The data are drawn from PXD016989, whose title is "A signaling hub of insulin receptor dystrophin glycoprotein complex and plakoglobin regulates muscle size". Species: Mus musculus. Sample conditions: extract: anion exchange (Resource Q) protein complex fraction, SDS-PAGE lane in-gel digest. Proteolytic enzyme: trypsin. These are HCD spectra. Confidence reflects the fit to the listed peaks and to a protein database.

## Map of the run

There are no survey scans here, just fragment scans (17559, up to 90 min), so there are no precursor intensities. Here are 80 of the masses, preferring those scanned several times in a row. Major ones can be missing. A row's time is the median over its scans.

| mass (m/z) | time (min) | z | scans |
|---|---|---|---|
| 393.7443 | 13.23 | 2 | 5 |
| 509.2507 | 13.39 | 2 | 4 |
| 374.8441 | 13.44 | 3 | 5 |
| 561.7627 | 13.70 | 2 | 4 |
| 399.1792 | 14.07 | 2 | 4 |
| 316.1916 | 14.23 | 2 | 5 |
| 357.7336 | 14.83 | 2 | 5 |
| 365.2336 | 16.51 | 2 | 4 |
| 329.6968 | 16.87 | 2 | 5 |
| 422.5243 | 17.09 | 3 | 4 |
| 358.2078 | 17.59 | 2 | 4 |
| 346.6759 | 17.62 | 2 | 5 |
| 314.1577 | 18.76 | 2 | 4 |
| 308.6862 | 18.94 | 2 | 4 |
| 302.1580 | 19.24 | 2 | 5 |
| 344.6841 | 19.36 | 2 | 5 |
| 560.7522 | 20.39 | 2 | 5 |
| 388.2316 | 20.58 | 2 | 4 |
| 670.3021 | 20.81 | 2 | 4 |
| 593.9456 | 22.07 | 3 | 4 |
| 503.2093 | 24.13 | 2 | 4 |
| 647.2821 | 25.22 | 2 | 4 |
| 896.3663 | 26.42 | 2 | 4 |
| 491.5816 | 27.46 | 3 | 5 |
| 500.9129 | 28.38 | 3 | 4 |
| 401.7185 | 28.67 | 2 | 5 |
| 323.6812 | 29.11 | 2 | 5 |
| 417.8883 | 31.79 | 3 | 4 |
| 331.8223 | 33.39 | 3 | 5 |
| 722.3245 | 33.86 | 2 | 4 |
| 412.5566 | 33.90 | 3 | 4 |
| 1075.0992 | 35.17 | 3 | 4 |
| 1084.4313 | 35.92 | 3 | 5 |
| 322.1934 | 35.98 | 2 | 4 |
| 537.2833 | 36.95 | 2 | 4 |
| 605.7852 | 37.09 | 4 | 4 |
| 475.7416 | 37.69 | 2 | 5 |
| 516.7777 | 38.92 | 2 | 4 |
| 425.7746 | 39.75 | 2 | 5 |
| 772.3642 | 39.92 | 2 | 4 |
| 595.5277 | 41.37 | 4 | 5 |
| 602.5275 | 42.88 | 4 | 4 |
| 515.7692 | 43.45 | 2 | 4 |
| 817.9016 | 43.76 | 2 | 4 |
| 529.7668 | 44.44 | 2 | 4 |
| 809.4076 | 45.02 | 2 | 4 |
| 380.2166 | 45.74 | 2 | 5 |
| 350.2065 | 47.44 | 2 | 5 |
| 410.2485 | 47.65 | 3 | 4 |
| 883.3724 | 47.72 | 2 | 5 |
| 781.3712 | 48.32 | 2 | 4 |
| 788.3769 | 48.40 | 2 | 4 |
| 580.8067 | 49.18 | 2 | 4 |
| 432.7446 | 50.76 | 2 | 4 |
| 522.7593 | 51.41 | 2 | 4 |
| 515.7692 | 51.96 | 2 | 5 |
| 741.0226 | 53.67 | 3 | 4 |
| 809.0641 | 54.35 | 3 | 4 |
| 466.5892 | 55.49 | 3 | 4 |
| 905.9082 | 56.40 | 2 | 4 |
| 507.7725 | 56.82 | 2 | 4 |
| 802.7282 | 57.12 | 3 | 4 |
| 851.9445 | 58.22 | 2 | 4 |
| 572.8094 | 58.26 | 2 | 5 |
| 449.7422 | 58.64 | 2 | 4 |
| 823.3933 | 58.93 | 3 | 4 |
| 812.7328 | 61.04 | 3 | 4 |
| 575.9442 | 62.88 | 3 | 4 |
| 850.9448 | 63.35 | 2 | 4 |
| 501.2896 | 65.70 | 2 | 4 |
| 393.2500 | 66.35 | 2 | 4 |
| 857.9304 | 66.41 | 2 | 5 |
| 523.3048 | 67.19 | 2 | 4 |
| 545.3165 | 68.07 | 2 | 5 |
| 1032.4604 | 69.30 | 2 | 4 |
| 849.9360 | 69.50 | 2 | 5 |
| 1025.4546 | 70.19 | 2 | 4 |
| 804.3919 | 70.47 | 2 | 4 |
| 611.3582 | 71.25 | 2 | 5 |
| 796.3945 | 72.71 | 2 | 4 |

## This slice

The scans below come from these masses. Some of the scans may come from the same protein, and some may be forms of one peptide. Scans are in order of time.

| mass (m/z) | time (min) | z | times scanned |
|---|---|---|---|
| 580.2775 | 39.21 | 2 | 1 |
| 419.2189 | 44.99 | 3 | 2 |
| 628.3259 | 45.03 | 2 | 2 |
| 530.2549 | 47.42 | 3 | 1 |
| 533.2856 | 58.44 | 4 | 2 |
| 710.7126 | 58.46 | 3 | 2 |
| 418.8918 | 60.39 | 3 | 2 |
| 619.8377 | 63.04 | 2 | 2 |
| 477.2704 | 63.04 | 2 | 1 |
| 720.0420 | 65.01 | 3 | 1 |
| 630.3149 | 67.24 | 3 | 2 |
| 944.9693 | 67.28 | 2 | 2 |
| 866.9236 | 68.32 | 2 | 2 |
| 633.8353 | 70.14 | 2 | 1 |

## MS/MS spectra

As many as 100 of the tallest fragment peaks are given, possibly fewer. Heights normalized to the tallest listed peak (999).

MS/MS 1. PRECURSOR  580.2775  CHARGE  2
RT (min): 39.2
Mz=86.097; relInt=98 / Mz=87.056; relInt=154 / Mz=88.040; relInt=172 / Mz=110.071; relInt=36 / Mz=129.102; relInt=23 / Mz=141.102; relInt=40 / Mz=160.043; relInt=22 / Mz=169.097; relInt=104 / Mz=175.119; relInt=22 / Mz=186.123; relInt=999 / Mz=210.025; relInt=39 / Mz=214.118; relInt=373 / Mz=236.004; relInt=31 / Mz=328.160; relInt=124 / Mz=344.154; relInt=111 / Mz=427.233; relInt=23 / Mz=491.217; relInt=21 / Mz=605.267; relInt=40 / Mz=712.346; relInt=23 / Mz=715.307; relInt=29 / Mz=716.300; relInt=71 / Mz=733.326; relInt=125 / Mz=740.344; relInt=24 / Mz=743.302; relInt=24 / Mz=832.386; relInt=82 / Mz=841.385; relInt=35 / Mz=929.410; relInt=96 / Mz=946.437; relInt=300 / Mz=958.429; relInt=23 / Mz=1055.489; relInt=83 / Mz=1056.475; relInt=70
Fragment assignments: {"a1": 87.056, "y1-H2O": 88.040, "imm(H)": 110.071, "a2": 186.123, "b2": 214.118, "b3": 328.160, "y3": 344.154, "b4": 427.233, "y4": 491.217, "y5": 605.267, "y6-H2O": 715.307, "y6-NH3": 716.300, "y6": 733.326, "y7": 832.386, "y8-NH3": 929.410, "y8": 946.437}
Peptide call: NVNVQNFHTS
Est. probability: 0.99

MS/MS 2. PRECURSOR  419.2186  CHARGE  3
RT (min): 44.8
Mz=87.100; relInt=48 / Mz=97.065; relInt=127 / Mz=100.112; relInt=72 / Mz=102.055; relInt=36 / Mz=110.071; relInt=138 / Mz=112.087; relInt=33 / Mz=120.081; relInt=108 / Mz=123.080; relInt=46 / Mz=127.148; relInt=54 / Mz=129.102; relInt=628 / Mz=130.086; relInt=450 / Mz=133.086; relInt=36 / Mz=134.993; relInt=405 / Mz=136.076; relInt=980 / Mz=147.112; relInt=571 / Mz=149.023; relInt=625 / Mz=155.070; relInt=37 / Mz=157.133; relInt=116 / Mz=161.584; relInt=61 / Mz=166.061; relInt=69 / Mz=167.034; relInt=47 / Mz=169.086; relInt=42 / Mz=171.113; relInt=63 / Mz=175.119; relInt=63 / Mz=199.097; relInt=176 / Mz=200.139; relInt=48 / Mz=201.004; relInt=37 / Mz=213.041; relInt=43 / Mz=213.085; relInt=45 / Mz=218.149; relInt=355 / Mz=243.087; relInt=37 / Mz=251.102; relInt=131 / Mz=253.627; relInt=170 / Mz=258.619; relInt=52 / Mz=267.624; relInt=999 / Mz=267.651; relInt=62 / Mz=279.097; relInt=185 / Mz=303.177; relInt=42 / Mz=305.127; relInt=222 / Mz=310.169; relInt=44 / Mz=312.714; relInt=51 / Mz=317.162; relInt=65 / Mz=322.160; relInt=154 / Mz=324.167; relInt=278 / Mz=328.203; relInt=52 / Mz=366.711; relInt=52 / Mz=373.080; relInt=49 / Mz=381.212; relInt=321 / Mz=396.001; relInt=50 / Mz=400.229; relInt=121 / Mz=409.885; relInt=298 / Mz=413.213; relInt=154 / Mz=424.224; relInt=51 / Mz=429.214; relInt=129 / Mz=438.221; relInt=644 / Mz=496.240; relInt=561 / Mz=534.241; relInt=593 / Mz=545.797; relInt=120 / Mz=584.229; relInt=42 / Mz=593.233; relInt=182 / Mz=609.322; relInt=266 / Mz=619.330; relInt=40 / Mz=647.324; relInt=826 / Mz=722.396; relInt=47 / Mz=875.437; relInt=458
Fragment assignments: {"imm(H)": 110.071, "imm(R-NH3)": 112.087, "y1-H2O": 129.102, "y1-NH3": 130.086, "imm(Y)": 136.076, "y1": 147.112, "b2^2": 161.584, "b1": 166.061, "y2-H2O": 200.139, "PD internal": 213.085, "y2": 218.149, "DY-CO internal": 251.102, "b4-H2O^2": 258.619, "b4^2": 267.624, "DY internal": 279.097, "b2": 322.160, "b5^2": 324.167, "y3": 381.212, "parent-H2O^3": 413.213, "b7-H2O^2": 429.214, "b7^2": 438.221, "y4": 496.240, "b4": 534.241, "y9^2": 545.797, "y5": 609.322, "a5": 619.330, "b5": 647.324, "b7": 875.437}
Peptide call: [Formyl]-HRPDLIDYAK
Est. probability: 0.90

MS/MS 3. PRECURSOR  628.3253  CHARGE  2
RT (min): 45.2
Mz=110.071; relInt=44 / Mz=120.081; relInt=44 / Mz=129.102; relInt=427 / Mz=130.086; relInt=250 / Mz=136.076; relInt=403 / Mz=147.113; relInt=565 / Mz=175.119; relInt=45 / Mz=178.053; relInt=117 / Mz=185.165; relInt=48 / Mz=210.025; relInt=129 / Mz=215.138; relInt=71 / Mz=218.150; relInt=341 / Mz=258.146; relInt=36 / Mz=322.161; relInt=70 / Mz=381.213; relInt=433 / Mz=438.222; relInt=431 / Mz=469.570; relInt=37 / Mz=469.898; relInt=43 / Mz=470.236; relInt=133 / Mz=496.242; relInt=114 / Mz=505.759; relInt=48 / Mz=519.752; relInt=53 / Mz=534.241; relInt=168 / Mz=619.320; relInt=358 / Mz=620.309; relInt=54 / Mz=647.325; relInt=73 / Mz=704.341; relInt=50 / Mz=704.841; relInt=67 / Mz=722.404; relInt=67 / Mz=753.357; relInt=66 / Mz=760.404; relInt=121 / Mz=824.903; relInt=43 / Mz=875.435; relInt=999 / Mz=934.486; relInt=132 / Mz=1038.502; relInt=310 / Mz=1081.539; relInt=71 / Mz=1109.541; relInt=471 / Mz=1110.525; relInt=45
Same neutral mass as scan 2, in a different charge state and at about the same time. The peaks in common include scan 2's b4, b5, b7, b7^2, y1, y2, y3 and y4.
Fragment assignments: {"imm(H)": 110.071, "y1-H2O": 129.102, "y1-NH3": 130.086, "imm(Y)": 136.076, "y1": 147.113, "y2": 218.150, "b2": 322.161, "y3": 381.213, "b7^2": 438.222, "y4": 496.242, "b8^2": 519.752, "b4": 534.241, "parent-H2O^2": 619.320, "b5": 647.325, "y6": 722.404, "b6": 760.404, "b7": 875.435, "y8": 934.486, "b8": 1038.502, "a9": 1081.539, "b9": 1109.541}
Peptide call: [Formyl]-HRPDLIDYAK
Est. probability: 0.80
Alternatives: something else (confidence 0.20)

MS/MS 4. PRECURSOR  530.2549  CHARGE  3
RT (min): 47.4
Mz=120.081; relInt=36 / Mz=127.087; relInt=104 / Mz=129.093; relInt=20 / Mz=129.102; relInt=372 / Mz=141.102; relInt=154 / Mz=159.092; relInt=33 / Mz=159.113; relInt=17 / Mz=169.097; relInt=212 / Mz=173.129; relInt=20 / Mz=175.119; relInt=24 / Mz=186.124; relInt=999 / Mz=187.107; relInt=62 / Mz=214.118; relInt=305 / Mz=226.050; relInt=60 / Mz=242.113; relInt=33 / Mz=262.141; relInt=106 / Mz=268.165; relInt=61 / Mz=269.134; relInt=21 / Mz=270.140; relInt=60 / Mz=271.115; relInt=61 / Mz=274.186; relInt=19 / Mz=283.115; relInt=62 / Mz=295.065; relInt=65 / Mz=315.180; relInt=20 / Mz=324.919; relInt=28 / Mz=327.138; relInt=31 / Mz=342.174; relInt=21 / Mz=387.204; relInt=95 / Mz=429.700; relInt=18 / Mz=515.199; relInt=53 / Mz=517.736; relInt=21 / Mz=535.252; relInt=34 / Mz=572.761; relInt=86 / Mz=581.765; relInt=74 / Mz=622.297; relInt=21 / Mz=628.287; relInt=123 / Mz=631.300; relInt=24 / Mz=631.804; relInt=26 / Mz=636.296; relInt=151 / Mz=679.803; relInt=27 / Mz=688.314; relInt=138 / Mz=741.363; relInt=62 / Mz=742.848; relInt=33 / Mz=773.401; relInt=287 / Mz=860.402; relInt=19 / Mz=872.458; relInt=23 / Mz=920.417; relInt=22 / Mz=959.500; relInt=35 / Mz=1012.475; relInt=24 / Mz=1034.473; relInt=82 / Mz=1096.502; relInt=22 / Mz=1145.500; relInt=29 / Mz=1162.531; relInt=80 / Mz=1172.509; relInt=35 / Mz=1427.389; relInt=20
Relative to scan 1, this peptide measures about 429.20 Da heavier. Recurring here: scan 1's b2. Moved by the same mass: scan 1's y4 to 920.417 (y7 here), y5 to 1034.473 (y8 here), y6 to 1162.531 (y9 here).
Fragment assignments: {"imm(F)": 120.081, "imm(W)": 159.092, "a2": 186.124, "b2": 214.118, "y2": 262.141, "WK internal": 315.180, "NVQ internal": 342.174, "y8^2": 517.736, "y4": 535.252, "y9-H2O^2": 572.761, "y9^2": 581.765, "y10-H2O^2": 622.297, "y10^2": 631.300, "y10^2+i": 631.804, "y5": 636.296, "y11-NH3^2": 679.803, "y11^2": 688.314, "y7": 920.417, "y8": 1034.473, "y9-NH3": 1145.500, "y9": 1162.531}
Peptide call: NVNVQNFHTSWKD
Est. probability: 0.99

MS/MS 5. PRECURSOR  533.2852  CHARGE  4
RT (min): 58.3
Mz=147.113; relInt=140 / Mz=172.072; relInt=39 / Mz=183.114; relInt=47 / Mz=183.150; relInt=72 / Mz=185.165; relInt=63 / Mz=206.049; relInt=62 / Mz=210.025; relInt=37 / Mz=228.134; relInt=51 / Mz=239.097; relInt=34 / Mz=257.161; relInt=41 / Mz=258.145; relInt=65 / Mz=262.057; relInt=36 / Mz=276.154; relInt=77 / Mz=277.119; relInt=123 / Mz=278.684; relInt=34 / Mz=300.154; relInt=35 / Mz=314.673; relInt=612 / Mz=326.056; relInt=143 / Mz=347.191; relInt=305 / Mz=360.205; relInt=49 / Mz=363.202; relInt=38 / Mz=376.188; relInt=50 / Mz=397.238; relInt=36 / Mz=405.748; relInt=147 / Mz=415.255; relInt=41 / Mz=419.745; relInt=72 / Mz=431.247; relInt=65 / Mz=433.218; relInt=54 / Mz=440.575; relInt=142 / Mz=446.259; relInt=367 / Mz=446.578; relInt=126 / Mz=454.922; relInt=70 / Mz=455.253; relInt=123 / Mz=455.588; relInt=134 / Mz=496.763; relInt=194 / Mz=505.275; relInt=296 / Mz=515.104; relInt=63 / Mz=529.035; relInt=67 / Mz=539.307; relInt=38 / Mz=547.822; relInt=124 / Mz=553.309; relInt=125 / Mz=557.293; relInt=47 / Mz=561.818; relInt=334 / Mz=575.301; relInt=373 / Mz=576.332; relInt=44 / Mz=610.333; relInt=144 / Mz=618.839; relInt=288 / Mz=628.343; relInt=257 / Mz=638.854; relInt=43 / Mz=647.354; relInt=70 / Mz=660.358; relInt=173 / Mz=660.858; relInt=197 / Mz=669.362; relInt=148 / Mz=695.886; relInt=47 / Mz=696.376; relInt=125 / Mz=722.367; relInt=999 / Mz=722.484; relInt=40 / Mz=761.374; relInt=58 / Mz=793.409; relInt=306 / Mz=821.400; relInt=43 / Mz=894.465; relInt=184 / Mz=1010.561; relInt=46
Fragment assignments: {"y1": 147.113, "GN internal": 172.072, "NL internal": 228.134, "b4^2": 257.161, "y2-H2O": 258.145, "y2": 276.154, "FE internal": 277.119, "EVA internal": 300.154, "b5^2": 314.673, "y3": 347.191, "b6^2": 363.202, "FEV internal": 376.188, "b7^2": 419.745, "y4": 446.259, "b12^3": 446.578, "b9-NH3^2": 496.763, "b9^2": 505.275, "parent-NH3^4": 529.035, "b10-NH3^2": 553.309, "y5-H2O": 557.293, "b10^2": 561.818, "y5": 575.301, "b5-H2O": 610.333, "b11^2": 618.839, "b5": 628.343, "b12-H2O^2": 660.358, "b12-NH3^2": 660.858, "b12^2": 669.362, "b13-H2O^2": 695.886, "b13-NH3^2": 696.376, "y6": 722.367, "y7": 793.409, "y8": 894.465}
Peptide call: LRKDDPIGNLNTAFEVAEK
Est. probability: 0.99

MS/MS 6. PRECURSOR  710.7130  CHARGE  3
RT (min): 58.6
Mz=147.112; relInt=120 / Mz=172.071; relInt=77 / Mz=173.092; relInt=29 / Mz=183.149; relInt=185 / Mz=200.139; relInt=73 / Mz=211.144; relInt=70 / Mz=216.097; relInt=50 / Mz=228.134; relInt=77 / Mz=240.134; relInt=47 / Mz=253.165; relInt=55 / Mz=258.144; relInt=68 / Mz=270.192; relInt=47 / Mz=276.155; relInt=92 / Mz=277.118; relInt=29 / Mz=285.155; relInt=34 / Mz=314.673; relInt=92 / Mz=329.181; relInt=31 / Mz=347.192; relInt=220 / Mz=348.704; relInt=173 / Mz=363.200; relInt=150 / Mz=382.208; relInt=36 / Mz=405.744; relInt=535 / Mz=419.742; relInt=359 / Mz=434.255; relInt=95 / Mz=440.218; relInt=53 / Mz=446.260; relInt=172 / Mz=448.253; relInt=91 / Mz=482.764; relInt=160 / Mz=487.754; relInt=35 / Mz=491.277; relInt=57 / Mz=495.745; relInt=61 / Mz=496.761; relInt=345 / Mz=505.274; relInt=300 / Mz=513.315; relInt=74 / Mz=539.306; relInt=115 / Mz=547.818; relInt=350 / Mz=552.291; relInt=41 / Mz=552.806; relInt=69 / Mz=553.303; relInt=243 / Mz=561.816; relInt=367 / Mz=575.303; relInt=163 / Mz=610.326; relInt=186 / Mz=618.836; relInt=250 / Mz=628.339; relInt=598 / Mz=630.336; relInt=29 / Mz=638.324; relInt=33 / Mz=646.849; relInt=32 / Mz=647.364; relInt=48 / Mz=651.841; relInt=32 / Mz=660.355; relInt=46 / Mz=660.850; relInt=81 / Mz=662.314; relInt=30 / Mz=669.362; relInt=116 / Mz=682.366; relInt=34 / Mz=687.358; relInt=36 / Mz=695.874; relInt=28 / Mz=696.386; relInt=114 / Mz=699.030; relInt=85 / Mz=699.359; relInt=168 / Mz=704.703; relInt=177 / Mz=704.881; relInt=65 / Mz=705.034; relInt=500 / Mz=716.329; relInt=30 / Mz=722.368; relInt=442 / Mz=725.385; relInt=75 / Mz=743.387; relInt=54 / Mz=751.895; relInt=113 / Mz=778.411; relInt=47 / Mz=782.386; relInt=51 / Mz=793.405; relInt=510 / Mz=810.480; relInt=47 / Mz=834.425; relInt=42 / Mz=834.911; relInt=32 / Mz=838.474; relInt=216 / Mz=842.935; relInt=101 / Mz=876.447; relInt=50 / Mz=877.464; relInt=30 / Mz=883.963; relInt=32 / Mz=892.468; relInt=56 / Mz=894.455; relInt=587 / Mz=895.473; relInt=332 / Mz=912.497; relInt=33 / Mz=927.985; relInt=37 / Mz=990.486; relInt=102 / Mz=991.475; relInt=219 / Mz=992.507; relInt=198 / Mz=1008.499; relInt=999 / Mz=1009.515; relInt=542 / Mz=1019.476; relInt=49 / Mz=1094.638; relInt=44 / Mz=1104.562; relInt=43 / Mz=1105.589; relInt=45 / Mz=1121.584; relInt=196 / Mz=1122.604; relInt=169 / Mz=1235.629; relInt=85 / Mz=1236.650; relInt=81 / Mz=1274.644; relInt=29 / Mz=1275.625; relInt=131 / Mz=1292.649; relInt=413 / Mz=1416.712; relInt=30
The same neutral mass as scan 5, at another charge and at about the same time. Shared peaks include scan 5's y1, y2, y3, y4, y5, y6, y7 and y8.
Fragment assignments: {"y1": 147.112, "GN internal": 172.071, "TA internal": 173.092, "PI-CO internal": 183.149, "NL-CO internal": 200.139, "PI internal": 211.144, "NT internal": 216.097, "NL internal": 228.134, "b2-NH3": 253.165, "y2-H2O": 258.144, "b2": 270.192, "y2": 276.155, "FE internal": 277.118, "IGN internal": 285.155, "b5^2": 314.673, "y3-H2O": 329.181, "y3": 347.192, "b6^2": 363.200, "PIGN internal": 382.208, "b7^2": 419.742, "y4": 446.260, "b8^2": 448.253, "y9-H2O^2": 495.745, "b9-NH3^2": 496.761, "b9^2": 505.274, "b4": 513.315, "y10-H2O^2": 552.291, "b10-H2O^2": 552.806, "b10-NH3^2": 553.303, "b10^2": 561.816, "y5": 575.303, "b5-H2O": 610.326, "b11^2": 618.836, "b5": 628.339, "b12-H2O^2": 660.355, "b12-NH3^2": 660.850, "b12^2": 669.362, "b13-H2O^2": 695.874, "parent-H2O^3": 704.703, "b13^2": 704.881, "parent-NH3^3": 705.034, "y6": 722.368, "b6": 725.385, "y14-NH3^2": 743.387, "y14^2": 751.895, "b14^2": 778.411, "y7": 793.405, "a7": 810.480, "b15-NH3^2": 834.425, "b7": 838.474, "b15^2": 842.935, "y8-H2O": 876.447, "b16-NH3^2": 883.963, "b16^2": 892.468, "y8": 894.455, "b17^2": 927.985, "y9-H2O": 990.486, "y9-NH3": 991.475, "b18^2": 992.507, "y9": 1008.499, "y10-NH3": 1104.562, "b10-NH3": 1105.589, "y10": 1121.584, "y11": 1235.629, "y12-H2O": 1274.644, "y12-NH3": 1275.625, "y12": 1292.649}
Peptide call: LRKDDPIGNLNTAFEVAEK
Est. probability: 0.99

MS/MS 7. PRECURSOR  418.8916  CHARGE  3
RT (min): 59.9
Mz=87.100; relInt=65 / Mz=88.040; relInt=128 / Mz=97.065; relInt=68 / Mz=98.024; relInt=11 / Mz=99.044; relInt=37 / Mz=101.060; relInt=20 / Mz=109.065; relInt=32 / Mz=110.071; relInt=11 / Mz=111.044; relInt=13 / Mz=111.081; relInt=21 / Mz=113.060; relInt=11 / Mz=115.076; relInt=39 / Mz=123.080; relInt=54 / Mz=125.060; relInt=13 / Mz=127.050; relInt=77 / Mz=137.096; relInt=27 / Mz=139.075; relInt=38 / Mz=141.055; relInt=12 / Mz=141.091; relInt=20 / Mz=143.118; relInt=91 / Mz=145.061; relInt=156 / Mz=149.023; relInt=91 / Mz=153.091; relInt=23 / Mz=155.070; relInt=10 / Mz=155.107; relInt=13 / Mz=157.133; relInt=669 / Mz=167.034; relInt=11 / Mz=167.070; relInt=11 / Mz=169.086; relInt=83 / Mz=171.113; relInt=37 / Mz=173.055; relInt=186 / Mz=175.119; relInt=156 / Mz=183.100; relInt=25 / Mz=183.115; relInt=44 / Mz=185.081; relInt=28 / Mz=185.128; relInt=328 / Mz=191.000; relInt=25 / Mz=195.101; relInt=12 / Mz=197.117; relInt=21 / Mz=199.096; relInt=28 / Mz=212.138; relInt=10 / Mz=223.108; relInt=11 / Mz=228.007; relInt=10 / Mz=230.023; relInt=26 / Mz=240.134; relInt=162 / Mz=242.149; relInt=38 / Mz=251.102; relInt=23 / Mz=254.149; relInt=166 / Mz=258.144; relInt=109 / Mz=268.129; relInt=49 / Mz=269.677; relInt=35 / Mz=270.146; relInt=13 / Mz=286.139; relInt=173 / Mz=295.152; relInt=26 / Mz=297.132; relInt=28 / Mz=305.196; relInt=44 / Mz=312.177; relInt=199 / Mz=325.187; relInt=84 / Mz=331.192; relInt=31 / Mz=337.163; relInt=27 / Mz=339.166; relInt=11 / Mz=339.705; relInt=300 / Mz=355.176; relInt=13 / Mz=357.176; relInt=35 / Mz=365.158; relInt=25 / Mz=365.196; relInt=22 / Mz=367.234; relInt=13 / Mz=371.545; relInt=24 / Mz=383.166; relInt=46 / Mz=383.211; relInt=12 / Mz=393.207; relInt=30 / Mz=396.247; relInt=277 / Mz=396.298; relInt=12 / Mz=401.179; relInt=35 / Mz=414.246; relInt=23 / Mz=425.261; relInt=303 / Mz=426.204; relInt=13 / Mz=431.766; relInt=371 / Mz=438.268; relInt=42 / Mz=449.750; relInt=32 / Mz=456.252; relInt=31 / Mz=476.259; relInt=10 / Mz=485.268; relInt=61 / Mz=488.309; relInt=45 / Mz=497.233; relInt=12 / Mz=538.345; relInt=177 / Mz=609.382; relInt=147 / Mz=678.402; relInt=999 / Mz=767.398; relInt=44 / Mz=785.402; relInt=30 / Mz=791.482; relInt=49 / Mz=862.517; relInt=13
Fragment assignments: none made
Peptide call: no reliable match

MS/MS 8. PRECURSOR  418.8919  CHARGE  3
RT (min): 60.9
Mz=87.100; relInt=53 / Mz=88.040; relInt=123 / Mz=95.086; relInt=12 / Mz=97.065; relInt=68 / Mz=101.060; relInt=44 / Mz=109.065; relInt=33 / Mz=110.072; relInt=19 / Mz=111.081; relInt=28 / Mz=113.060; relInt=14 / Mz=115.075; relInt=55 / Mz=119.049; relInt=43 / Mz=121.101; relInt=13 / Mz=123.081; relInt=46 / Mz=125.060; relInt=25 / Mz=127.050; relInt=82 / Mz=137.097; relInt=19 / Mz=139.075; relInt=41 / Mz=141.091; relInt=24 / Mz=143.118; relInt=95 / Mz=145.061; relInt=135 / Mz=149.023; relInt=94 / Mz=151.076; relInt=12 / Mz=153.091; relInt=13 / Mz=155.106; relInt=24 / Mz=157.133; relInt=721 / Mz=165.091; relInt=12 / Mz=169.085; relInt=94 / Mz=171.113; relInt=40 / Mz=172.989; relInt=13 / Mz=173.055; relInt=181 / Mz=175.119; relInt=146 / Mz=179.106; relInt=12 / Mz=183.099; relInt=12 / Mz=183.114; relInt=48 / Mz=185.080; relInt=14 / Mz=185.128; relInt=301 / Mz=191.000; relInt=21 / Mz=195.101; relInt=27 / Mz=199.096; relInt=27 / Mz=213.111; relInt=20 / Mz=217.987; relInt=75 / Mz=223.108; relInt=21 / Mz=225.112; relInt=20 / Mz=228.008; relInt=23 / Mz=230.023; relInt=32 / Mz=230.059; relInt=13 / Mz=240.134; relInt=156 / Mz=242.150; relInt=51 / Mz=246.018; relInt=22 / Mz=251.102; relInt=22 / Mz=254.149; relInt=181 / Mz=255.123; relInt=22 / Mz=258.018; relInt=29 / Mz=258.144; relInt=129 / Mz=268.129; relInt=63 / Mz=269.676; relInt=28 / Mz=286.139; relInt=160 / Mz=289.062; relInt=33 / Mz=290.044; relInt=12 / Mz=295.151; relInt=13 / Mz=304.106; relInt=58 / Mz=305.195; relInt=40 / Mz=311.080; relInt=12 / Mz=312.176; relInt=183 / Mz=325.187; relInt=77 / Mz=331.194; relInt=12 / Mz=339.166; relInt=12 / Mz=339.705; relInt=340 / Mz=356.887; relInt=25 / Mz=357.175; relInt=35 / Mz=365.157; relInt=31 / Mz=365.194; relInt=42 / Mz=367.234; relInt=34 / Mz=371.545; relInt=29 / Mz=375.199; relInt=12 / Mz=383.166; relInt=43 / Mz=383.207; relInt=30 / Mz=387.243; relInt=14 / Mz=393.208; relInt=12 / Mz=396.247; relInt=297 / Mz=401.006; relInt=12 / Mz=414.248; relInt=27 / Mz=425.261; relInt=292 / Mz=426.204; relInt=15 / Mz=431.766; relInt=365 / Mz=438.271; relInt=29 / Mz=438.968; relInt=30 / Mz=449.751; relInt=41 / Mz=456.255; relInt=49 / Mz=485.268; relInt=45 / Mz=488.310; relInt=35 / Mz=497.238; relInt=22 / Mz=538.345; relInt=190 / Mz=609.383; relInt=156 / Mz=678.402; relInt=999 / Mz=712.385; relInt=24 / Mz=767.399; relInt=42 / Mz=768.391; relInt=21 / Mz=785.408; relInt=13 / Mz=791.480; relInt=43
Fragment assignments: none made
Peptide call: no peptide assigned

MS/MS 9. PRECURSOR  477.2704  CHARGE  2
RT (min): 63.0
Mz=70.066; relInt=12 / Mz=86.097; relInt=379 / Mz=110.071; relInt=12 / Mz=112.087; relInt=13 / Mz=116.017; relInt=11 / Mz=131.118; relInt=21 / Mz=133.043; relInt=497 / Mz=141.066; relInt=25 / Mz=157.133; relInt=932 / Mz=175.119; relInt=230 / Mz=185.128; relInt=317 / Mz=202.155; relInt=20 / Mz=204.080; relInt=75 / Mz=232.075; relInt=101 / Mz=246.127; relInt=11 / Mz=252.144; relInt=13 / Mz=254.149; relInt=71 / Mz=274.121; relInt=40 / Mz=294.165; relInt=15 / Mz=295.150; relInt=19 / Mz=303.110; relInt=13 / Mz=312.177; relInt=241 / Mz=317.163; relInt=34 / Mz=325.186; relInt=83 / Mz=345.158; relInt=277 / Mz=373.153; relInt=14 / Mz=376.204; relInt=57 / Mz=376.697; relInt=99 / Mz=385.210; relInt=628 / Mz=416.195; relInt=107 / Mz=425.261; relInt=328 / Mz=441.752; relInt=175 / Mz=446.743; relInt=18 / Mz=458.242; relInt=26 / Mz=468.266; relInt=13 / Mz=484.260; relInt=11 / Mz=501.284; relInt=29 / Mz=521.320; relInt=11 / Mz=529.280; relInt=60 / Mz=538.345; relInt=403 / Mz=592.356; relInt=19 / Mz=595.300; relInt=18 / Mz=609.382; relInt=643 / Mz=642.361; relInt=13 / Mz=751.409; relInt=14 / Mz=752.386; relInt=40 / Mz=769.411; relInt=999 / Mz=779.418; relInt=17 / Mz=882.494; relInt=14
Fragment assignments: {"imm(L/I)": 86.097, "imm(H)": 110.071, "imm(R-NH3)": 112.087, "imm(C(cam))": 133.043, "a2": 157.133, "y1": 175.119, "b2": 185.128, "C[Carbamidomethyl]A-CO internal": 204.080, "C[Carbamidomethyl]A internal": 232.075, "LC[Carbamidomethyl]-CO internal": 246.127, "LC[Carbamidomethyl] internal": 274.121, "y2-H2O": 294.165, "y2-NH3": 295.150, "y2": 312.177, "a3": 317.163, "b3": 345.158, "y6-NH3^2": 376.697, "y6^2": 385.210, "b4": 416.195, "y3": 425.261, "y7^2": 441.752, "LC[Carbamidomethyl]AL internal": 458.242, "parent-H2O^2": 468.266, "a5": 501.284, "y4-NH3": 521.320, "b5": 529.280, "y4": 538.345, "y5-NH3": 592.356, "y5": 609.382, "b6": 642.361, "y6-NH3": 752.386, "y6": 769.411, "b7": 779.418, "y7": 882.494}
Peptide call: ALC[Carbamidomethyl]ALIHR
Est. probability: 0.99

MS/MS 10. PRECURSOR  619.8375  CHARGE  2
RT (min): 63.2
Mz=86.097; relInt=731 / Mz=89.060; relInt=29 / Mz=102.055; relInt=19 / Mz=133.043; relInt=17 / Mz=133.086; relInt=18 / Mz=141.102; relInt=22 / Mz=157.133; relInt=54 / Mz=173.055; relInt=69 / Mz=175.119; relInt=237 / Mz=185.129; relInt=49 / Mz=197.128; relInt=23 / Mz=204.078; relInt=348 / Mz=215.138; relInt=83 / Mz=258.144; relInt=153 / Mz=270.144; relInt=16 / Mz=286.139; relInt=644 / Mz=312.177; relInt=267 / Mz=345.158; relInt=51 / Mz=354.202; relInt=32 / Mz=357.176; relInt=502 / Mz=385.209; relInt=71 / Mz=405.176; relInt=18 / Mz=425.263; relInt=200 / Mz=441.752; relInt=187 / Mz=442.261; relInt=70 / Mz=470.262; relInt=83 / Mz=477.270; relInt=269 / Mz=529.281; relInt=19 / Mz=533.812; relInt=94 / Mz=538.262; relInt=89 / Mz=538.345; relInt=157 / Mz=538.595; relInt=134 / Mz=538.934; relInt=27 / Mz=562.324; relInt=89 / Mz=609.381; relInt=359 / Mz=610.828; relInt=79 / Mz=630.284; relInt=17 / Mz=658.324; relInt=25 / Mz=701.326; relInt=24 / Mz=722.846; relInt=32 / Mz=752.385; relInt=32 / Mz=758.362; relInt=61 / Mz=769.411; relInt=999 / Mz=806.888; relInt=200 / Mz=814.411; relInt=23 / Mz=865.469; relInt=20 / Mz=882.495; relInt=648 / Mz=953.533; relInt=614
Compared with scan 9, this peptide measures about 285.13 Da heavier. Shared peaks include scan 9's y2, y3, y4, y5, y6, y6^2, y7 and y7^2. Shifted by that mass: that scan's b2 to 470.262 (b5 here), b3 to 630.284 (b6 here), b4 to 701.326 (b7 here), b5 to 814.411 (b8 here).
Fragment assignments: {"imm(L/I)": 86.097, "imm(C(cam))": 133.043, "LA-CO internal": 157.133, "b2": 173.055, "y1": 175.119, "LA internal": 185.129, "a3": 258.144, "b3": 286.139, "y2": 312.177, "ALC[Carbamidomethyl] internal": 345.158, "b4": 357.176, "y6^2": 385.209, "y3": 425.263, "y7^2": 441.752, "a5": 442.261, "b5": 470.262, "y8^2": 477.270, "y9^2": 533.812, "y4": 538.345, "y10^2": 562.324, "y5": 609.381, "parent-H2O^2": 610.828, "b6": 630.284, "b7": 701.326, "y6-NH3": 752.385, "y6": 769.411, "b8": 814.411, "y7-NH3": 865.469, "y7": 882.495, "y8": 953.533}
Peptide call: DGLALC[Carbamidomethyl]ALIHR
Est. probability: 0.99

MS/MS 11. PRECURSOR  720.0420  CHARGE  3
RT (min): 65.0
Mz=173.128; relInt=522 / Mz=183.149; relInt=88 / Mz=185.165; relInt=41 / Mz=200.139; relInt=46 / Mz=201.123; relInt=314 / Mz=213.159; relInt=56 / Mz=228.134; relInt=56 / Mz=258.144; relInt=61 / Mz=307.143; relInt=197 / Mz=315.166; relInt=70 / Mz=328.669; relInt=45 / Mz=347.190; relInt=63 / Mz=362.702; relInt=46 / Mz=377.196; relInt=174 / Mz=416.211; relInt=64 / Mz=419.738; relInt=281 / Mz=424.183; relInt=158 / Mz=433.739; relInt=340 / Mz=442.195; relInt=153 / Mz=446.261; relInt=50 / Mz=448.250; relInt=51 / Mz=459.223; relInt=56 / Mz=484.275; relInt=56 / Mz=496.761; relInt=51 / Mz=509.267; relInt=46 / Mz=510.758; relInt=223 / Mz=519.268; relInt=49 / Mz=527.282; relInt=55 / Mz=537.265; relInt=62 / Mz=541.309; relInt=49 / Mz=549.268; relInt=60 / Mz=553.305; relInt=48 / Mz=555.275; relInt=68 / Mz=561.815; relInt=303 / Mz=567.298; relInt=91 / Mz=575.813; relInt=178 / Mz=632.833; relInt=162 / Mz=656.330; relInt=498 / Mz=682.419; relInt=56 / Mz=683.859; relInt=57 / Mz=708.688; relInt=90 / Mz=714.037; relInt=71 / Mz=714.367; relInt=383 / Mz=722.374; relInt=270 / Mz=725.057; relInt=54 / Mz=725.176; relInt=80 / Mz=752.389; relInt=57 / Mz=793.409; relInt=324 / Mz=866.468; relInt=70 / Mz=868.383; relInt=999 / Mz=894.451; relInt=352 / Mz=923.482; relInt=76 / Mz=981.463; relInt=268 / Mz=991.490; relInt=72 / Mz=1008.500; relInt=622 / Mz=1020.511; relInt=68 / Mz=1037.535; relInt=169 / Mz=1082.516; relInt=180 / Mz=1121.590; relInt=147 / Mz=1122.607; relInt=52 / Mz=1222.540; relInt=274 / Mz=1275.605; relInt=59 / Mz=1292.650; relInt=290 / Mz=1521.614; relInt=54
Against scan 6, this peptide measures about 27.99 Da heavier. Recurring here: scan 6's y3, y4, y6, y7, y8, y9, y10 and y12. Shifted by that mass, divided by the ion's charge: that scan's b4 to 541.309, b5 to 656.330, b5^2 to 328.669, b6^2 to 377.196, b7 to 866.468.
Fragment assignments: {"NL-CO internal": 200.139, "NL internal": 228.134, "y2-H2O": 258.144, "b5^2": 328.669, "y3": 347.190, "b6^2": 377.196, "b7^2": 433.739, "y4": 446.261, "b9-NH3^2": 510.758, "b9^2": 519.268, "b4": 541.309, "b10-NH3^2": 567.298, "b10^2": 575.813, "b11^2": 632.833, "b5": 656.330, "parent-H2O^3": 714.037, "parent-NH3^3": 714.367, "y6": 722.374, "y7": 793.409, "b7": 866.468, "y8": 894.451, "b8": 923.482, "y9-NH3": 991.490, "y9": 1008.500, "b9-NH3": 1020.511, "b9": 1037.535, "y10": 1121.590, "y12-NH3": 1275.605, "y12": 1292.650}
Peptide call: [Formyl]-LRKDDPIGNLNTAFEVAEK
Est. probability: 0.55
Alternatives: LRK[Formyl]DDPIGNLNTAFEVAEK (confidence 0.25); something else (confidence 0.20)
These differ only in where the modification sits.

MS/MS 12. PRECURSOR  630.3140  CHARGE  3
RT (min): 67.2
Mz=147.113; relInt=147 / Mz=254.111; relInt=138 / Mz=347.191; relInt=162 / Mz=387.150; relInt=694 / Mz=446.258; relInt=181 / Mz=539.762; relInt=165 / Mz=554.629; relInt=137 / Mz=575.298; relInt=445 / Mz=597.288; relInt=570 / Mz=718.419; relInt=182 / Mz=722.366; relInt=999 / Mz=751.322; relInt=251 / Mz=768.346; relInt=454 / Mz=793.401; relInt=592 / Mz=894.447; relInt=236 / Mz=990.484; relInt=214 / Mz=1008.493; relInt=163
Against scan 5, this peptide measures about 241.19 Da lighter. The peaks in common include that scan's y1, y3, y4, y5, y6, y7 and y8. Shifted by that mass: that scan's b5 to 387.150 (b3 here).
Fragment assignments: {"y1": 147.113, "b2-H2O": 254.111, "y3": 347.191, "b3": 387.150, "y4": 446.258, "b10-H2O^2": 539.762, "y5": 575.298, "b5": 597.288, "y6": 722.366, "b7-NH3": 751.322, "b7": 768.346, "y7": 793.401, "y8": 894.447, "y9-H2O": 990.484, "y9": 1008.493}
Peptide call: [Formyl]-KDDPIGNLNTAFEVAEK
Est. probability: 0.90

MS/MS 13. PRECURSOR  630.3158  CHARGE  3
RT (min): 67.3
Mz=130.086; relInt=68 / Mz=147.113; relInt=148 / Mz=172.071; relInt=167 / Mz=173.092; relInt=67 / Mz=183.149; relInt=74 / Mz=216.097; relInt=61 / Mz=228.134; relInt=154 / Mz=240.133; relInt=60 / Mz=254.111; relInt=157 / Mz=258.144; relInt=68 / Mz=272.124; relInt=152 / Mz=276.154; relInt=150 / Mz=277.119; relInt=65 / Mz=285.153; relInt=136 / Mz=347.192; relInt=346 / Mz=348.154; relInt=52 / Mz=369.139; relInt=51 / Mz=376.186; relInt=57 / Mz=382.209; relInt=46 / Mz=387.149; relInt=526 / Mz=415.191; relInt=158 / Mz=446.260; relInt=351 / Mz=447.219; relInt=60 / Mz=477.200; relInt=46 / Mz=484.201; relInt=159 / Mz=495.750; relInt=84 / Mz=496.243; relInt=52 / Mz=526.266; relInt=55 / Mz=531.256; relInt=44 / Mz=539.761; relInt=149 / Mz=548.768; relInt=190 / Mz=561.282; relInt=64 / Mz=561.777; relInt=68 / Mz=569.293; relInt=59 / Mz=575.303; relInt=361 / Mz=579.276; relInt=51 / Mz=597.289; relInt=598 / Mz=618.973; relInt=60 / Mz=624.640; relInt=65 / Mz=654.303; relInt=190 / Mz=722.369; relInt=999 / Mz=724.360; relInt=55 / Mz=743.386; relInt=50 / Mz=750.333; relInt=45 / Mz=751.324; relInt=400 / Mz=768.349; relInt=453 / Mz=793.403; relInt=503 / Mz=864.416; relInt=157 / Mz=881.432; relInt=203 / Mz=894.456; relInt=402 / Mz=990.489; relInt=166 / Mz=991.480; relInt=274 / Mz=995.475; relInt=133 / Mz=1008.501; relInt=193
The same precursor as scan 12 and at about the same time. Shared peaks include that scan's y1, y3, y4, y5, y6, y7, y8 and y9.
Fragment assignments: {"y1-NH3": 130.086, "y1": 147.113, "GN internal": 172.071, "TA internal": 173.092, "NT internal": 216.097, "NL internal": 228.134, "b2-H2O": 254.111, "y2-H2O": 258.144, "b2": 272.124, "y2": 276.154, "FE internal": 277.119, "IGN internal": 285.153, "y3": 347.192, "AFE internal": 348.154, "b3-H2O": 369.139, "FEV internal": 376.186, "PIGN internal": 382.209, "b3": 387.149, "y4": 446.260, "AFEV internal": 447.219, "b4": 484.201, "y9-H2O^2": 495.750, "y9-NH3^2": 496.243, "b10-H2O^2": 539.761, "b10^2": 548.768, "a5": 569.293, "y5": 575.303, "b5-H2O": 579.276, "b5": 597.289, "parent-NH3^3": 624.640, "b6": 654.303, "y6": 722.369, "y14-NH3^2": 743.386, "b7-H2O": 750.333, "b7-NH3": 751.324, "b7": 768.349, "y7": 793.403, "b8-NH3": 864.416, "b8": 881.432, "y8": 894.456, "y9-H2O": 990.489, "y9-NH3": 991.480, "b9": 995.475, "y9": 1008.501}
Peptide call: [Formyl]-KDDPIGNLNTAFEVAEK
Est. probability: 0.90

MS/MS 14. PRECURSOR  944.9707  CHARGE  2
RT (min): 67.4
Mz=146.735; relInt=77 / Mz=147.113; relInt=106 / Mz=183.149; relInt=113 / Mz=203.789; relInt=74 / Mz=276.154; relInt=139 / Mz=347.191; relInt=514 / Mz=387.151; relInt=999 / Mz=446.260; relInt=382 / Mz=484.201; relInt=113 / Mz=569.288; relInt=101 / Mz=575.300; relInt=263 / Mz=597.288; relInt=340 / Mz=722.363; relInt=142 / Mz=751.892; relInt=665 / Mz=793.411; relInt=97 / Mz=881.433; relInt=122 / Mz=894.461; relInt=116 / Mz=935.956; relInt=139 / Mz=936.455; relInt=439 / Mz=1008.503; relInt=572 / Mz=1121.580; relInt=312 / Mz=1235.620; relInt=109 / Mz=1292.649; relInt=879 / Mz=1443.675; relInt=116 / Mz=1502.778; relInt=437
Same neutral mass as scan 13, in a different charge state and at about the same time. Shared peaks include that scan's y2, y3, y4, y5, y6, y7, y8 and y9.
Fragment assignments: {"y1": 147.113, "y2": 276.154, "y3": 347.191, "b3": 387.151, "y4": 446.260, "b4": 484.201, "a5": 569.288, "y5": 575.300, "b5": 597.288, "y6": 722.363, "y14^2": 751.892, "y7": 793.411, "b8": 881.433, "y8": 894.461, "parent-H2O^2": 935.956, "parent-NH3^2": 936.455, "y9": 1008.503, "y10": 1121.580, "y11": 1235.620, "y12": 1292.649, "b13": 1443.675, "y14": 1502.778}
Peptide call: [Formyl]-KDDPIGNLNTAFEVAEK
Est. probability: 0.90

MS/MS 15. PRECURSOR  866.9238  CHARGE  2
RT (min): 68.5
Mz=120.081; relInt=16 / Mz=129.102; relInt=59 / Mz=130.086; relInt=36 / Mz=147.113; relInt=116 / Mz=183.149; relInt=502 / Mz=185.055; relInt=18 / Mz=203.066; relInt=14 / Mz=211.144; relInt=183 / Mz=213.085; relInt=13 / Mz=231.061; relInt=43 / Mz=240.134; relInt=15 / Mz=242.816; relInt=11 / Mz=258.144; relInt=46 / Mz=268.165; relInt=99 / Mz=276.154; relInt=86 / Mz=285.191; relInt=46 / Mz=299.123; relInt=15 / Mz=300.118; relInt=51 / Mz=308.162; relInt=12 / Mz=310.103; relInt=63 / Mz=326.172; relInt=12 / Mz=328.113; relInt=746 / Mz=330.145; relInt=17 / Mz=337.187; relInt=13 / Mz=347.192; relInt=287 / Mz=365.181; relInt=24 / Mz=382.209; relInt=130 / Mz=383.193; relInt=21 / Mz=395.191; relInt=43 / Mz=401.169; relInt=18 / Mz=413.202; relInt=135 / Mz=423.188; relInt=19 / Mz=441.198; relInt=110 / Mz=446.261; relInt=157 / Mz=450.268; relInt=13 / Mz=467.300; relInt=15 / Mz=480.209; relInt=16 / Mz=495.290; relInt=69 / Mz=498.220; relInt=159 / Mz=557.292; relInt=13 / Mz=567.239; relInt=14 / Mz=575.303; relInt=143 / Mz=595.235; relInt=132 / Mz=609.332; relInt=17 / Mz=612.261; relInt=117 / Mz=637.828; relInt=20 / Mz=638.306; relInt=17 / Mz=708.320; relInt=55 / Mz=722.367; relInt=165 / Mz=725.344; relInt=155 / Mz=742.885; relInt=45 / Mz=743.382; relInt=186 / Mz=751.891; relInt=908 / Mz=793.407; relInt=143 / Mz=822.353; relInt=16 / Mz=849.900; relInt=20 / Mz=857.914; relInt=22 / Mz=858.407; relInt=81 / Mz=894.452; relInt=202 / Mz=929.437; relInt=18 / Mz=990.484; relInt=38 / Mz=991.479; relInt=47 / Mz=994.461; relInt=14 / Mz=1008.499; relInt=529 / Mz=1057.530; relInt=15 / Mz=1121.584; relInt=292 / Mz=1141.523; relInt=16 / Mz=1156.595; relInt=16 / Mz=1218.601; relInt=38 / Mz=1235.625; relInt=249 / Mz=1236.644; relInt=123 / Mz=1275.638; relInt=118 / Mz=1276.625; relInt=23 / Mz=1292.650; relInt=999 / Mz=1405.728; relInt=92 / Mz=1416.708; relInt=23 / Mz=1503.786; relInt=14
Relative to scan 5, the neutral mass is about 397.28 Da lighter. Shared peaks include that scan's y1, y2, y3, y4, y5, y6, y7 and y8. Moved by the same mass: that scan's b5 to 231.061 (b2 here).
Fragment assignments: {"imm(F)": 120.081, "y1-H2O": 129.102, "y1-NH3": 130.086, "y1": 147.113, "PI-CO internal": 183.149, "a2": 203.066, "PI internal": 211.144, "DP internal": 213.085, "b2": 231.061, "y2-H2O": 258.144, "PIG internal": 268.165, "y2": 276.154, "a3": 300.118, "b3-H2O": 310.103, "DPI internal": 326.172, "b3": 328.113, "y3": 347.192, "PIGN internal": 382.209, "DPIG internal": 383.193, "a4": 413.202, "b4-H2O": 423.188, "b4": 441.198, "y4": 446.261, "b5-H2O": 480.209, "PIGNL internal": 495.290, "b5": 498.220, "y5-H2O": 557.292, "y5": 575.303, "b6-NH3": 595.235, "PIGNLN internal": 609.332, "b6": 612.261, "y12-H2O^2": 637.828, "y12-NH3^2": 638.306, "b7-NH3": 708.320, "y6": 722.367, "b7": 725.344, "y14-H2O^2": 742.885, "y14-NH3^2": 743.382, "y14^2": 751.891, "y7": 793.407, "b8-NH3": 822.353, "parent-H2O^2": 857.914, "parent-NH3^2": 858.407, "y8": 894.452, "y9-H2O": 990.484, "y9-NH3": 991.479, "y9": 1008.499, "y10": 1121.584, "b11-NH3": 1141.523, "y11-NH3": 1218.601, "y11": 1235.625, "y12": 1292.650, "y13": 1405.728}
Peptide call: DDPIGNLNTAFEVAEK
Est. probability: 0.99

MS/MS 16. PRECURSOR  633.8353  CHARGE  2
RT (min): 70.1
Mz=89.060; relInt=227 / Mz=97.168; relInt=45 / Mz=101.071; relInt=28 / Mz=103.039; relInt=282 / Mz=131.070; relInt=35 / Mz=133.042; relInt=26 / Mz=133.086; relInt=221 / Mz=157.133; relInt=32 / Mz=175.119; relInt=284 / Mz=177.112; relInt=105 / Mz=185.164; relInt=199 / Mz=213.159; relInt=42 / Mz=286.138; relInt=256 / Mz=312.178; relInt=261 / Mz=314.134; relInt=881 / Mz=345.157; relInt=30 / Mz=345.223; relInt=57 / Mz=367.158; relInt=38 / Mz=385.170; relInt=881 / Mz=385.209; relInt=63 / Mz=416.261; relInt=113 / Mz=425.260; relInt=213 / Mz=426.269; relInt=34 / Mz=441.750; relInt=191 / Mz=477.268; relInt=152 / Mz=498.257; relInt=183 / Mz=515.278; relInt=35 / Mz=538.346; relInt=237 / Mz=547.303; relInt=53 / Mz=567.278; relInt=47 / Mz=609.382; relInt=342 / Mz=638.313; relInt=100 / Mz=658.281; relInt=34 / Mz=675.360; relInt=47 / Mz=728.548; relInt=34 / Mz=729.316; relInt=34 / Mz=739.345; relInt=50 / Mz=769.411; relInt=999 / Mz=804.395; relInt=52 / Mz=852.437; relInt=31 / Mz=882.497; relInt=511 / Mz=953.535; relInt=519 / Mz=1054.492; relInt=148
Relative to scan 10, this peptide measures about 28.00 Da heavier. Recurring here: scan 10's y4, y5, y6, y6^2, y7, y7^2, y8 and y8^2. Shifted by that mass: that scan's b3 to 314.134, b4 to 385.170, b5 to 498.257, b6 to 658.281, b7 to 729.316.
Fragment assignments: {"imm(C(cam))": 133.042, "y1": 175.119, "a3": 286.138, "y2": 312.178, "b3": 314.134, "ALC[Carbamidomethyl] internal": 345.157, "b4-H2O": 367.158, "b4": 385.170, "y6^2": 385.209, "y3": 425.260, "y7^2": 441.750, "y8^2": 477.268, "b5": 498.257, "y4": 538.346, "y5": 609.382, "b6": 658.281, "b7": 729.316, "y6": 769.411, "y7": 882.497, "y8": 953.535}
Peptide call: [Formyl]-DGLALC[Carbamidomethyl]ALIHR
Est. probability: 0.90

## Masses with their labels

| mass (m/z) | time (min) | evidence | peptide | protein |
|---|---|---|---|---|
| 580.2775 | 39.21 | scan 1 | NVNVQNFHTS | Actn3 |
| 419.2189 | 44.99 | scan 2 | [Formyl]-HRPDLIDYAK | Actn3 |
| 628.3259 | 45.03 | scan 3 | [Formyl]-HRPDLIDYAK (uncertain) | Actn3, if the peptide is right |
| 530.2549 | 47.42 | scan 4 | NVNVQNFHTSWKD | Actn3 |
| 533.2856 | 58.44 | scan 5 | LRKDDPIGNLNTAFEVAEK | Actn3 |
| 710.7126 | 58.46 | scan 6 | LRKDDPIGNLNTAFEVAEK | Actn3 |
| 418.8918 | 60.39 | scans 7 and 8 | unassigned | - |
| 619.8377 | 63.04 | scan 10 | DGLALC[Carbamidomethyl]ALIHR | Actn3 |
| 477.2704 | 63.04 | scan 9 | ALC[Carbamidomethyl]ALIHR | Actn3 (or a close relative) |
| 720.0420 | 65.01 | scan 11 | [Formyl]-LRKDDPIGNLNTAFEVAEK (uncertain) | Actn3, if the peptide is right |
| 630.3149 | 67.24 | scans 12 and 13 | [Formyl]-KDDPIGNLNTAFEVAEK | Actn3 |
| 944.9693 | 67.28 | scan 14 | [Formyl]-KDDPIGNLNTAFEVAEK | Actn3 |
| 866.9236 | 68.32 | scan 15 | DDPIGNLNTAFEVAEK | Actn3 |
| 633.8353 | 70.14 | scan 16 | [Formyl]-DGLALC[Carbamidomethyl]ALIHR | Actn3 |

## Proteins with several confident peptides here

- Scans 1, 2, 4, 5, 6, 9, 10, 12, 13, 14, 15 and 16: 8 peptides of Alpha-actinin-3 (Actn3, O88990). These scans cover residues 176-227 of its 900 residues. 1 of the peptides could also come from a close relative. Scans 3 and 11 may belong here too.